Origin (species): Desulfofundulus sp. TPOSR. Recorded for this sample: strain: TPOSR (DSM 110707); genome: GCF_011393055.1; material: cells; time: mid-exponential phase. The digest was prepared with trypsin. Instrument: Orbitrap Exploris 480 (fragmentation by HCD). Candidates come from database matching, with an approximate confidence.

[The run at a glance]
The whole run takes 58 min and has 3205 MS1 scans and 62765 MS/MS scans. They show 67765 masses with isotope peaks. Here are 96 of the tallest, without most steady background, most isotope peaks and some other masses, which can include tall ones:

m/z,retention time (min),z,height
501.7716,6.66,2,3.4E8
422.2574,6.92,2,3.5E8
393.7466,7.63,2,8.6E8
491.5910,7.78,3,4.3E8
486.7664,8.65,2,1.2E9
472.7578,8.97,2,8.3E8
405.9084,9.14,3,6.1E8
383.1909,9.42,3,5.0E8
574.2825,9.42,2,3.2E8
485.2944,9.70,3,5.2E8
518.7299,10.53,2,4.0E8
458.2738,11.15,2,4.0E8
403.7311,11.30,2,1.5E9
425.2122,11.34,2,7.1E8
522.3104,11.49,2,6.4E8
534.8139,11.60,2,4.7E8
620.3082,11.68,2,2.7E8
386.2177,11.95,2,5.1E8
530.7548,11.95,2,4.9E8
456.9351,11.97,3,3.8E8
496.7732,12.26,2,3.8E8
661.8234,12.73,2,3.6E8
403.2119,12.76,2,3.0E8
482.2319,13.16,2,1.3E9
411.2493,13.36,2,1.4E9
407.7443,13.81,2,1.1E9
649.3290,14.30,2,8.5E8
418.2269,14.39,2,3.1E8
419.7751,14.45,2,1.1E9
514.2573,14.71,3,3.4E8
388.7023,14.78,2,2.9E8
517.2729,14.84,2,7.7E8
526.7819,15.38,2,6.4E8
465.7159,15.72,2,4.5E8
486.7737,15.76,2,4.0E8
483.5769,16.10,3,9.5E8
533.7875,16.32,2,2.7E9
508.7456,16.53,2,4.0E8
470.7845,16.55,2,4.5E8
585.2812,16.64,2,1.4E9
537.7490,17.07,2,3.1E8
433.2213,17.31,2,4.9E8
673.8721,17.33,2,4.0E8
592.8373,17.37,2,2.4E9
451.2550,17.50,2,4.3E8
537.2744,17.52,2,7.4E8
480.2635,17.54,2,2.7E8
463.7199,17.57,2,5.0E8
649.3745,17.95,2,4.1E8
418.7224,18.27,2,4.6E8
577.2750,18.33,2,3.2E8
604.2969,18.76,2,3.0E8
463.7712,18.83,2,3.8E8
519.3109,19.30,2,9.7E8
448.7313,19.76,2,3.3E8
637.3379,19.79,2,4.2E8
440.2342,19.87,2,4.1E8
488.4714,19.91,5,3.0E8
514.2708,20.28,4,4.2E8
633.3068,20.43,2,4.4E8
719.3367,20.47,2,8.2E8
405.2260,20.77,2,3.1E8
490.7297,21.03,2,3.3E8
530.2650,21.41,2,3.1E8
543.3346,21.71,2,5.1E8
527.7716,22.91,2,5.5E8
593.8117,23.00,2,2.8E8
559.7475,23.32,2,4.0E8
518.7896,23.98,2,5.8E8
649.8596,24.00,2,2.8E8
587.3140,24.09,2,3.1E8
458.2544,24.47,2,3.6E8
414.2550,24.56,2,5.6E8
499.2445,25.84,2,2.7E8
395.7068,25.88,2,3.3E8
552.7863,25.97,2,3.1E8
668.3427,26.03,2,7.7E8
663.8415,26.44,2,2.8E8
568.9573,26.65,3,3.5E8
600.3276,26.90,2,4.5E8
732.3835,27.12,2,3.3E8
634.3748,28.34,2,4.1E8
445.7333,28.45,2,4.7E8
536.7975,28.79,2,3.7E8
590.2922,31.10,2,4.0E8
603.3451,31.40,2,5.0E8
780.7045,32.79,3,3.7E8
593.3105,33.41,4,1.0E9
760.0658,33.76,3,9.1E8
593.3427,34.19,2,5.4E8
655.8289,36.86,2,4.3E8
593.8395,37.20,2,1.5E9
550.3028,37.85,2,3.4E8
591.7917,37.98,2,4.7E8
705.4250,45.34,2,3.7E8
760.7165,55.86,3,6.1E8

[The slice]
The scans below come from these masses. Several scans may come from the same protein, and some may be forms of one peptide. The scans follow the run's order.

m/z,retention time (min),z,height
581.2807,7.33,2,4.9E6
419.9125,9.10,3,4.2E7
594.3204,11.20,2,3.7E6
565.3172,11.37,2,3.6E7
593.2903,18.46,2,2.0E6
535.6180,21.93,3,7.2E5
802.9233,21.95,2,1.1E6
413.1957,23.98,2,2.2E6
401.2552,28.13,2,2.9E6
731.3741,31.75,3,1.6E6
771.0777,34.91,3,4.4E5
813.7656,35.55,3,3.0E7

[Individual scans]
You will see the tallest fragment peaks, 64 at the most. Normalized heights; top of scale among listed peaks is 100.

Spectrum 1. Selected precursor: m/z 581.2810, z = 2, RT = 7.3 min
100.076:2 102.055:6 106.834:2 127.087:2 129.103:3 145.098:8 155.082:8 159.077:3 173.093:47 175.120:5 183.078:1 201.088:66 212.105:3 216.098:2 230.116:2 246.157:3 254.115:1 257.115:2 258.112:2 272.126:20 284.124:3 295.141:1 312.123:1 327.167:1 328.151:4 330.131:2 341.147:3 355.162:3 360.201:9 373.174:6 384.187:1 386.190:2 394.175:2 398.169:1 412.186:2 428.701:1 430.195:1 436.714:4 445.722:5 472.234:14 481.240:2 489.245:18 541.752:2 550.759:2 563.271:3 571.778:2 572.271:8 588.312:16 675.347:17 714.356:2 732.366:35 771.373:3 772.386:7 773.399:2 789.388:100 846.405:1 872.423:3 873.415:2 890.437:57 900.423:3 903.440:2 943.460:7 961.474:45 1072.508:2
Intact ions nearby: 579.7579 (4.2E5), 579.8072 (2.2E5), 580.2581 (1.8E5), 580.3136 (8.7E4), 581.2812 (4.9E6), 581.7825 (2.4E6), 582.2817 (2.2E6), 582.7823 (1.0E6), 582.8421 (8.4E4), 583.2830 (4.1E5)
Peak labels:
175.120: y1 +R
246.157: y2 +A
360.201: y3 +N
489.245: y4 +E
588.312: y5 +V
675.347: y6 +S
732.366: y7 +G
789.388: y8 +G
890.437: y9 +T
445.722: y9++
961.474: y10 +A
481.240: y10++
201.088: b2 +AE
272.126: b3 +A
373.174: b4 +T
430.195: b5 +G
714.356: y7-H2O
771.373: y8-H2O
386.190: y8-H2O++
872.423: y9-H2O
873.415: y9-NH3
436.714: y9-H2O++
943.460: y10-H2O
472.234: y10-H2O++
1072.508: y11-H2O
183.078: b2-H2O
254.115: b3-H2O
355.162: b4-H2O
412.186: b5-H2O
173.093: a2
572.271: precursor-H2O++
159.077: internal TG
212.105: internal ATG-H2O
216.098: internal TGG
230.116: internal ATG
102.055: Imm-E
Peptide matches:
#1 AEATGGSVENAR - 0.99

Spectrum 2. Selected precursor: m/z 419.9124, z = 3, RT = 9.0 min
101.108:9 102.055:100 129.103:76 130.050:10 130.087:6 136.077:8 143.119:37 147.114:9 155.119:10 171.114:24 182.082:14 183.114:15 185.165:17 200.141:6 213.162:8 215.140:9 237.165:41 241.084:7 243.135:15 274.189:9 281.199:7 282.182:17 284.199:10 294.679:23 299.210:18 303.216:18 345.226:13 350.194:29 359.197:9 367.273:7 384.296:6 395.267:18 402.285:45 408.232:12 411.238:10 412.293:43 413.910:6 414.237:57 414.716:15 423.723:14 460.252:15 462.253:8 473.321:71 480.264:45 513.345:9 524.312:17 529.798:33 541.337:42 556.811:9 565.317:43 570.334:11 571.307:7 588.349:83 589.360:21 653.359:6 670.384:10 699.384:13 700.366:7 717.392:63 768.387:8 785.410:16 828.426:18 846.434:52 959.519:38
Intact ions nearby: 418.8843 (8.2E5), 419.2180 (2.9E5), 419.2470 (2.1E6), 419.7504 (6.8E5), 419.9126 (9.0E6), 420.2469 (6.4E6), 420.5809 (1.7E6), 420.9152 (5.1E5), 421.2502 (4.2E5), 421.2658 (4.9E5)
Peak labels:
147.114: y1 +K
303.216: y2 +R
402.285: y3 +V
473.321: y4 +A
237.165: y4++
588.349: y5 +D
294.679: y5++
717.392: y6 +E
359.197: y6++
846.434: y7 +E
423.723: y7++
959.519: y8 +L
480.264: y8++
529.798: y9++ +V
565.317: y10++ +A
200.141: b2 +KA
299.210: b3 +V
412.293: b4 +L
541.337: b5 +E
670.384: b6 +E
785.410: b7 +D
129.103: y1-H2O
130.087: y1-NH3
570.334: y5-H2O
699.384: y6-H2O
700.366: y6-NH3
350.194: y6-H2O++
828.426: y7-H2O
414.716: y7-H2O++
183.114: b2-NH3
281.199: b3-H2O
282.182: b3-NH3
395.267: b4-NH3
524.312: b5-NH3
653.359: b6-NH3
768.387: b7-NH3
101.108: a1
384.296: a4
513.345: a5
413.910: precursor-H2O+++
414.237: precursor-NH3+++
143.119: internal AV-CO
171.114: internal AV
185.165: internal VL-CO
213.162: internal VL
215.140: internal LE-CO
243.135: internal LE
284.199: internal AVL
102.055: Imm-E
Peptide matches:
#1 KAVLEEDAVRK - 0.99

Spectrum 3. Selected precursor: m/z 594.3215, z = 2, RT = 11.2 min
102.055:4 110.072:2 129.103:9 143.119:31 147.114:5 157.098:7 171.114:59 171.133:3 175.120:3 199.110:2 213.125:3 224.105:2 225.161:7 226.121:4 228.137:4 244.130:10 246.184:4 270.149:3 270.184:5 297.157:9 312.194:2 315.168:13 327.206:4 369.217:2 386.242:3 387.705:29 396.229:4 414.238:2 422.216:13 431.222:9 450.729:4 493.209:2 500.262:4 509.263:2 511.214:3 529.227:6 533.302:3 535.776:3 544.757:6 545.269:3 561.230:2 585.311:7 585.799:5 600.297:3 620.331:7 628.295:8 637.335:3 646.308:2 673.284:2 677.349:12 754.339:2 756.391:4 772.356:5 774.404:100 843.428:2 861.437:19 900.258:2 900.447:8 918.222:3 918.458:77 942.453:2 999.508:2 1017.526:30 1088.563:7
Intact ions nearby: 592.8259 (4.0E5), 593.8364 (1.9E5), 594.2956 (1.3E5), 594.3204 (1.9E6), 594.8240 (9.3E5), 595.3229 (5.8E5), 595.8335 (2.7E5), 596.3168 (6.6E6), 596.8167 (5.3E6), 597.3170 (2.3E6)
Peak labels:
147.114: y1 +K
246.184: y2 +V
533.302: y5 +GTE
620.331: y6 +S
677.349: y7 +G
774.404: y8 +P
387.705: y8++
861.437: y9 +S
431.222: y9++
918.458: y10 +G
1017.526: y11 +V
509.263: y11++
1088.563: y12 +A
171.114: b2 +VA
270.184: b3 +V
327.206: b4 +G
414.238: b5 +S
942.453: b11
129.103: y1-H2O
756.391: y8-H2O
843.428: y9-H2O
422.216: y9-H2O++
900.447: y10-H2O
450.729: y10-H2O++
999.508: y11-H2O
500.262: y11-H2O++
535.776: y12-H2O++
396.229: b5-H2O
637.335: b8-H2O
143.119: a2
386.242: a5
585.311: precursor-H2O++
157.098: internal VG
226.121: internal VGS-H2O
228.137: internal AVG
244.130: internal VGS
315.168: internal AVGS
529.227: internal PGSGTE
102.055: Imm-E
Peptide matches:
#1 VAVGSPGSGTEVK - 0.99

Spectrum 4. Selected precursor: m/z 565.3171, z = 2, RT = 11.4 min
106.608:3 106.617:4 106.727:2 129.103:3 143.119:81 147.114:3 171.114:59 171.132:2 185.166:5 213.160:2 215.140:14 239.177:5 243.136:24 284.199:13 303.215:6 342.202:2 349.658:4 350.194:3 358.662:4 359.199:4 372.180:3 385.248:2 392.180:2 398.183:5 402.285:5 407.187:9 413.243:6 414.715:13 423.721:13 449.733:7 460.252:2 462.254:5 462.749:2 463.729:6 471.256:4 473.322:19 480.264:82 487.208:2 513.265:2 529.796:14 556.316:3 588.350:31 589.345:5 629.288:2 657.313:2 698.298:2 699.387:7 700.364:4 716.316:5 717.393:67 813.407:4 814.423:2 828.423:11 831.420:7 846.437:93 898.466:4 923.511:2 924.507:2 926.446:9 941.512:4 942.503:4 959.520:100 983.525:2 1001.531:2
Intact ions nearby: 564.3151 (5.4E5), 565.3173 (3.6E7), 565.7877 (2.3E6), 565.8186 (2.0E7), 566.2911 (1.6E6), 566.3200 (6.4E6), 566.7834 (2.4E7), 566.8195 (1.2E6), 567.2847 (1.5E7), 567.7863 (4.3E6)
Compared with scan 2, the neutral mass is about 128.10 Da lighter. Shared peaks include that scan's y5, y6, y6++, y7, y7++, y8, y8++ and y9++. Shifted by that mass: that scan's b3 to 171.114 (b2 here), b4 to 284.199 (b3 here), b5 to 413.243 (b4 here), b7 to 657.313 (b6 here).
Peak labels:
147.114: y1 +K
303.215: y2 +R
402.285: y3 +V
473.322: y4 +A
588.350: y5 +D
717.393: y6 +E
359.199: y6++
846.437: y7 +E
423.721: y7++
959.520: y8 +L
480.264: y8++
529.796: y9++ +V
171.114: b2 +AV
284.199: b3 +L
413.243: b4 +E
657.313: b6 +ED
983.525: b9 +AVR
129.103: y1-H2O
699.387: y6-H2O
700.364: y6-NH3
350.194: y6-H2O++
828.423: y7-H2O
414.715: y7-H2O++
941.512: y8-H2O
471.256: y8-H2O++
143.119: a2
385.248: a4
556.316: precursor-H2O++
185.166: internal VL-CO
213.160: internal VL
215.140: internal LE-CO
243.136: internal LE
342.202: internal VLE
372.180: internal LEE
487.208: internal LEED
Peptide matches:
#1 AVLEEDAVRK - 0.99

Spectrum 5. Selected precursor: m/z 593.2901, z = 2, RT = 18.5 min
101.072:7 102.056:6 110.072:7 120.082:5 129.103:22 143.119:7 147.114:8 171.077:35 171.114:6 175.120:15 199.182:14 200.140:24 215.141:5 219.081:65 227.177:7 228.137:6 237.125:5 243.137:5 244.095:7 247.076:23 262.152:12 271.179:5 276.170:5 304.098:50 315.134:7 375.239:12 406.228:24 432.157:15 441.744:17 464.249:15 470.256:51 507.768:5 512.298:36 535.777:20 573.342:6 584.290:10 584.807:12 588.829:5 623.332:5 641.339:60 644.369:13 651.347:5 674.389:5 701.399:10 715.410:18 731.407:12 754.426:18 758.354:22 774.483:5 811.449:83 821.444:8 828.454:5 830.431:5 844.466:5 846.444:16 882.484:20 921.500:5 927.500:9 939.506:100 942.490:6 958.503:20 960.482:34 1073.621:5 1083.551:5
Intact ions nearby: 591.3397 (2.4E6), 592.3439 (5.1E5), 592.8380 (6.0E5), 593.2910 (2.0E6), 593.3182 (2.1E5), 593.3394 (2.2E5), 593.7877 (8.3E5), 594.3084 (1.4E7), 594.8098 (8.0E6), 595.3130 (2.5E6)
Peak labels:
175.120: y1 +R
262.152: y2 +S
375.239: y3 +L
512.298: y4 +H
641.339: y5 +E
754.426: y6 +I
811.449: y7 +G
406.228: y7++
882.484: y8 +A
441.744: y8++
939.506: y9 +G
470.256: y9++
535.777: y10++ +M
247.076: b2 +DM
304.098: b3 +G
432.157: b5 +AG
623.332: y5-H2O
921.500: y9-H2O
219.081: a2
584.290: precursor-H2O++
143.119: internal GI-CO
171.114: internal GI
215.141: internal IE-CO
243.137: internal IE
102.056: Imm-E
110.072: Imm-H
Peptide matches:
#1 DMGAGIEHLSR - 0.99

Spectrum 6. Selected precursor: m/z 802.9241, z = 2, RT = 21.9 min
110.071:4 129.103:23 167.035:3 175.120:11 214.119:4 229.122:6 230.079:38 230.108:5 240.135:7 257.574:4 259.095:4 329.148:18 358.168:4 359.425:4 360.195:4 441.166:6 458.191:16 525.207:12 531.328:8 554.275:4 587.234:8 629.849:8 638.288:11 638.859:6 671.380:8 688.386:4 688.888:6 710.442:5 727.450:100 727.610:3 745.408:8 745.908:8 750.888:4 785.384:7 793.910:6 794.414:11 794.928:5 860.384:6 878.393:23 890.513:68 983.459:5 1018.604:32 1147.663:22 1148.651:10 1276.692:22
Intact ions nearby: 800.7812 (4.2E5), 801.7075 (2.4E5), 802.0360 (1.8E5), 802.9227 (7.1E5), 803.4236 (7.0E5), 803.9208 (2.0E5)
Peak labels:
175.120: y1 +R
531.328: y5
727.450: y7 +PV
890.513: y8 +Y
1018.604: y9 +K
1147.663: y10 +E
1276.692: y11 +E
638.859: y11++
688.386: y12++ +V
745.408: y13++ +N
230.079: b2 +DN
329.148: b3 +V
458.191: b4 +E
587.234: b5 +E
878.393: b7 +KY
629.849: y11-H2O++
441.166: b4-NH3
860.384: b7-H2O
793.910: precursor-H2O++
794.414: precursor-NH3++
214.119: internal NV
259.095: internal EE
360.195: internal YPV
688.888: y12++ isotope
745.908: y13++ isotope
Peptide matches:
#1 DNVEEKYPVGSIVR - 0.99

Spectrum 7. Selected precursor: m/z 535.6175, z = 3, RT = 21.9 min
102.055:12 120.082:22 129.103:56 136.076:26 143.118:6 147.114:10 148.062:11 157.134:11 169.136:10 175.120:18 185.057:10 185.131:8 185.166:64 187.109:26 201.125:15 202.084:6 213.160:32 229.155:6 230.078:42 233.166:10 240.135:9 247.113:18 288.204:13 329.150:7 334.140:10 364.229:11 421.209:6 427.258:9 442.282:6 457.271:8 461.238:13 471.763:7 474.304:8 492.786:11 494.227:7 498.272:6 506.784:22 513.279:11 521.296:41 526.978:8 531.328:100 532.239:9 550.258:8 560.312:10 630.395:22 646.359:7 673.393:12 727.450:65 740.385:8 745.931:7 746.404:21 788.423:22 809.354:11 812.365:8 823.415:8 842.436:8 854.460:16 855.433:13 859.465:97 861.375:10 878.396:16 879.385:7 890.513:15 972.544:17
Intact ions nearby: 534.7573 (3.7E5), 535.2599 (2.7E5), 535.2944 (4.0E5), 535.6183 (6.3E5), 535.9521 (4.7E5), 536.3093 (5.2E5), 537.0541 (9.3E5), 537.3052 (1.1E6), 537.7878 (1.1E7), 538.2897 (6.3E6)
Same neutral mass as scan 6, in a different charge state and at about the same time. The peaks in common include that scan's b2, b3, b7, y1, y5, y7 and y8.
Peak labels:
175.120: y1 +R
474.304: y4 +SIV
531.328: y5 +G
630.395: y6 +V
727.450: y7 +P
364.229: y7++
890.513: y8 +Y
230.078: b2 +DN
329.150: b3 +V
878.396: b7
861.375: b7-NH3
202.084: a2
421.209: internal EKY
102.055: Imm-E
136.076: Imm-Y
Peptide matches:
#1 DNVEEKYPVGSIVR - 0.99

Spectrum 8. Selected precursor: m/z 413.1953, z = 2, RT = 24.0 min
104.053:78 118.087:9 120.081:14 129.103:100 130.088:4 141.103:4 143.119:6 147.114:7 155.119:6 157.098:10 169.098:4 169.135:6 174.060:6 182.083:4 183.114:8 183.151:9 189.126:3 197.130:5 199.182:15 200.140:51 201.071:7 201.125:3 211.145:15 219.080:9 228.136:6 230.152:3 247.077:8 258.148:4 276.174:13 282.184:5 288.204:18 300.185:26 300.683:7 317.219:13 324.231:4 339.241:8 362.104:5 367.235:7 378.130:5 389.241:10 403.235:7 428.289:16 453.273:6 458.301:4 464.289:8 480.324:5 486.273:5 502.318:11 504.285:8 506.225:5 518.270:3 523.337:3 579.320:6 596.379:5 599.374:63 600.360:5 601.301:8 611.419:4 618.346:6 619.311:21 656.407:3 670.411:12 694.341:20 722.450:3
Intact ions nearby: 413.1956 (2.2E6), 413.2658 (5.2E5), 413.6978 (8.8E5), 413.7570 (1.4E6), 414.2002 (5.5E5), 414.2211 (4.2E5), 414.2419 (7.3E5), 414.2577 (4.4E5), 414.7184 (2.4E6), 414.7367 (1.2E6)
Peak labels:
189.126: y2 +LG
317.219: y3 +K
464.289: y4 +F
579.320: y5 +D
694.341: y6 +D
247.077: b2 +MD
362.104: b3 +D
219.080: a2
378.130: internal DDF
504.285: internal DFKL
506.225: internal DDFK
104.053: Imm-M
120.081: Imm-F
Peptide matches:
#1 MDDFKLG - 0.80
#2 none of these - 0.20

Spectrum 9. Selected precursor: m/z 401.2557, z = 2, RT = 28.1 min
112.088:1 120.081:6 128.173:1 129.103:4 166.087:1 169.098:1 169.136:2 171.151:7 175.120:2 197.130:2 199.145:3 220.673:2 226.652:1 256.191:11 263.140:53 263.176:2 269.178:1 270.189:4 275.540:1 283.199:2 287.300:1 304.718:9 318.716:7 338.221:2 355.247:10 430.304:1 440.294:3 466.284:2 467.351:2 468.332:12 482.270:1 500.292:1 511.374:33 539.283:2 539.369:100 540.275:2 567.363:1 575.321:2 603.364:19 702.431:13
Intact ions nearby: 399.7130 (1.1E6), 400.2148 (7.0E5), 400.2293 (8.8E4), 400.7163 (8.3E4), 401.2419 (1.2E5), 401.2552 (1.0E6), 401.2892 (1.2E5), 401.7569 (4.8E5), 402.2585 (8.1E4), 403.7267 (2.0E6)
Peak labels:
166.087: y1 +F
263.140: y2 +P
603.364: y5 +RLA
702.431: y6 +V
199.145: b2 +VV
355.247: b3 +R
468.332: b4 +L
539.369: b5 +A
270.189: b5++
318.716: b6++ +P
338.221: b3-NH3
171.151: a2
511.374: a5
169.098: internal AP
112.088: Imm-R-NH3
120.081: Imm-F
Peptide matches:
#1 VVRLAPF - 0.99

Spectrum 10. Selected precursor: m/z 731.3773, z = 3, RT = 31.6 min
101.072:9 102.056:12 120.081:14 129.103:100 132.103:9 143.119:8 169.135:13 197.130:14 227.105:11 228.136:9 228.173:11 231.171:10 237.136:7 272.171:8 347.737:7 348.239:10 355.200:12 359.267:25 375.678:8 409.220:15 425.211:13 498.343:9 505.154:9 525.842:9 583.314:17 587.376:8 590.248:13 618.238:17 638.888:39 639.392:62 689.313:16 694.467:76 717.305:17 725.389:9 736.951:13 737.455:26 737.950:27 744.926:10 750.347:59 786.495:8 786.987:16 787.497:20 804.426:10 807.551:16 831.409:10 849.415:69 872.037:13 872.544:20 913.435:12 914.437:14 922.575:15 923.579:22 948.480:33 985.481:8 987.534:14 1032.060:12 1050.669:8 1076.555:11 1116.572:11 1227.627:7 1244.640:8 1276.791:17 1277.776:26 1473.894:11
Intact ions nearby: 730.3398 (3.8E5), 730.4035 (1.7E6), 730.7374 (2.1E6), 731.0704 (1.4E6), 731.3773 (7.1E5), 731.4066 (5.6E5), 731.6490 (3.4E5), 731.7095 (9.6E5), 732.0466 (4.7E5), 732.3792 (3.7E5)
Peak labels:
132.103: y1 +L
231.171: y2 +V
359.267: y3 +K
587.376: y5 +EV
987.534: y9
1116.572: y10 +E
1244.640: y11 +Q
237.136: b2 +HV
409.220: b4 +AT
750.347: b7 +PDE
375.678: b7++
849.415: b8 +V
425.211: b8++
948.480: b9 +V
1076.555: b10 +Q
689.313: b13++ +EGD
1227.627: y11-NH3
831.409: b8-H2O
101.072: Imm-Q
102.056: Imm-E
Peptide matches:
#1 HVATPDEVVQEGDEVEVKVL - 0.99

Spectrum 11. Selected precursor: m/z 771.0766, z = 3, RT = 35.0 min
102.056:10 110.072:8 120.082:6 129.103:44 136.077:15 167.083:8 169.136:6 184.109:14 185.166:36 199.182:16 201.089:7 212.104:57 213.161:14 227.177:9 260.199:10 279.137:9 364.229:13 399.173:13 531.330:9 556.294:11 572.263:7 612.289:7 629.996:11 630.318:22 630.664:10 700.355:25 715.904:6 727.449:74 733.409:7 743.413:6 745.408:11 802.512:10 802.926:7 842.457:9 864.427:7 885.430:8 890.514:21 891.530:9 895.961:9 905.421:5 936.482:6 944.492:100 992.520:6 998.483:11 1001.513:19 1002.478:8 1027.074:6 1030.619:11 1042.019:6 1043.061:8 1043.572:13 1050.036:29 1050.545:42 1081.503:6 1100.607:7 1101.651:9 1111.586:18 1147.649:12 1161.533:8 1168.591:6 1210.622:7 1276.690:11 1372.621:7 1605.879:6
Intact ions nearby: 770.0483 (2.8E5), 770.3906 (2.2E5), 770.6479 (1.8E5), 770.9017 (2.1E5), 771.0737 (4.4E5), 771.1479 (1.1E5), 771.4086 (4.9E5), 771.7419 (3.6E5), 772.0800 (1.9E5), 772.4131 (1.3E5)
Relative to scan 6, this peptide measures about 706.37 Da heavier. Recurring here: that scan's y5, y7, y8, y10, y11 and y13++.
Peak labels:
531.330: y5
727.449: y7 +PV
364.229: y7++
890.514: y8 +Y
1147.649: y10 +EK
1276.690: y11 +E
745.408: y13++ +NV
802.926: y14++ +D
895.961: y15++ +W
944.492: y16++ +P
1001.513: y17++ +N
1050.036: y18++ +P
213.161: b2 +VL
185.166: a2
184.109: internal PN-CO
212.104: internal PN
102.056: Imm-E
136.077: Imm-Y
1050.545: y18++ isotope
Peptide matches:
#1 VLPNPWDNVEEKYPVGSIVR - 0.99

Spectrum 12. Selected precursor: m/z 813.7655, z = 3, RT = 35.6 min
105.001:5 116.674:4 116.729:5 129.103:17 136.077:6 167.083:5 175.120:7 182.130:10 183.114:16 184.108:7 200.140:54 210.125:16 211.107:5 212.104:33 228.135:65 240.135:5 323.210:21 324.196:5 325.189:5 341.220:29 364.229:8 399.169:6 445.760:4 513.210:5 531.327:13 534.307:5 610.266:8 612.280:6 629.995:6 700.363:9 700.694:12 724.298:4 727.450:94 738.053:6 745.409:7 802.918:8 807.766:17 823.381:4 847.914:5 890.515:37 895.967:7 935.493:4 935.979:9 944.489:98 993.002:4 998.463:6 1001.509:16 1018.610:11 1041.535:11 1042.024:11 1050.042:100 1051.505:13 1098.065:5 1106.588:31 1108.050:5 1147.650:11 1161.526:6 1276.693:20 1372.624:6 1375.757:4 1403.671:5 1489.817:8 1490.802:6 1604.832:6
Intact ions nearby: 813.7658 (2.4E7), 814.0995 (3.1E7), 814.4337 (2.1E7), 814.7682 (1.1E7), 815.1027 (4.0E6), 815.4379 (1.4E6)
Against scan 11, this peptide measures about 128.07 Da heavier. Recurring here: scan 11's y10, y11, y13++, y14++, y15++, y16++, y17++ and y18++. Moved by the same mass: that scan's b2 to 341.220 (b3 here).
Peak labels:
175.120: y1 +R
531.327: y5
727.450: y7 +PV
364.229: y7++
890.515: y8 +Y
445.760: y8++
1018.610: y9 +K
1147.650: y10 +E
1276.693: y11 +E
1375.757: y12 +V
1489.817: y13 +N
745.409: y13++
1604.832: y14 +D
802.918: y14++
895.967: y15++ +W
944.489: y16++ +P
1001.509: y17++ +N
1050.042: y18++ +P
700.363: y18+++
1106.588: y19++ +L
738.053: y19+++
228.135: b2 +QV
341.220: b3 +L
935.493: y16-H2O++
935.979: y16-NH3++
993.002: y17-NH3++
1041.535: y18-NH3++
1098.065: y19-NH3++
210.125: b2-H2O
211.107: b2-NH3
323.210: b3-H2O
324.196: b3-NH3
534.307: b5-H2O
1403.671: b12-H2O
847.914: b14-H2O++
200.140: a2
807.766: precursor-H2O+++
184.108: internal PN-CO
212.104: internal PN
325.189: internal LPN
399.169: internal PWD
513.210: internal NPWD
610.266: internal PNPWD
612.280: internal PWDNV
136.077: Imm-Y
700.694: y18+++ isotope
Peptide matches:
#1 QVLPNPWDNVEEKYPVGSIVR - 0.99

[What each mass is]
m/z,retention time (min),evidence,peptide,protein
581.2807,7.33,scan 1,AEATGGSVENAR,TAXI family TRAP transporter solute-binding subunit (A0A6N7IT73)
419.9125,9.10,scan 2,KAVLEEDAVRK,ispH
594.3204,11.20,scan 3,VAVGSPGSGTEVK,TAXI family TRAP transporter solute-binding subunit (A0A6N7IT73)
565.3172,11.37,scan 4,AVLEEDAVRK,ispH
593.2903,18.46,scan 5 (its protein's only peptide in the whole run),DMGAGIEHLSR,CO dehydrogenase maturation factor (A0A1M6DNM1) (rests on one peptide)
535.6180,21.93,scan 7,DNVEEKYPVGSIVR,ispH
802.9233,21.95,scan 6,DNVEEKYPVGSIVR,ispH
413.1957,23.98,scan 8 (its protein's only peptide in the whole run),MDDFKLG (uncertain),"Homing endonuclease LAGLIDADG domain-containing protein (A0A1M6D2X2), if the peptide is right (rests on one peptide)"
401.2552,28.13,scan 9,VVRLAPF,ispH
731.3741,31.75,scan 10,HVATPDEVVQEGDEVEVKVL,ispH
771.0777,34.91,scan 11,VLPNPWDNVEEKYPVGSIVR,ispH
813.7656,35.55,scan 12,QVLPNPWDNVEEKYPVGSIVR,ispH

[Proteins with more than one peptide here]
- Scans 1 and 3: 2 peptides of TAXI family TRAP transporter solute-binding subunit (GFC01_12870, A0A6N7IT73, Desulfofundulus thermobenzoicus). These scans cover residues 70-81 and 147-159 of its 325 residues.
- Scans 2, 4, 6, 7, 9, 10, 11 and 12: 7 peptides of 4-hydroxy-3-methylbut-2-enyl diphosphate reductase (ispH, A0A1M6HHQ0, Desulfofundulus thermosubterraneus). These scans cover residues 497-507, 587-607, 610-616 and 639-658 of its 709 residues.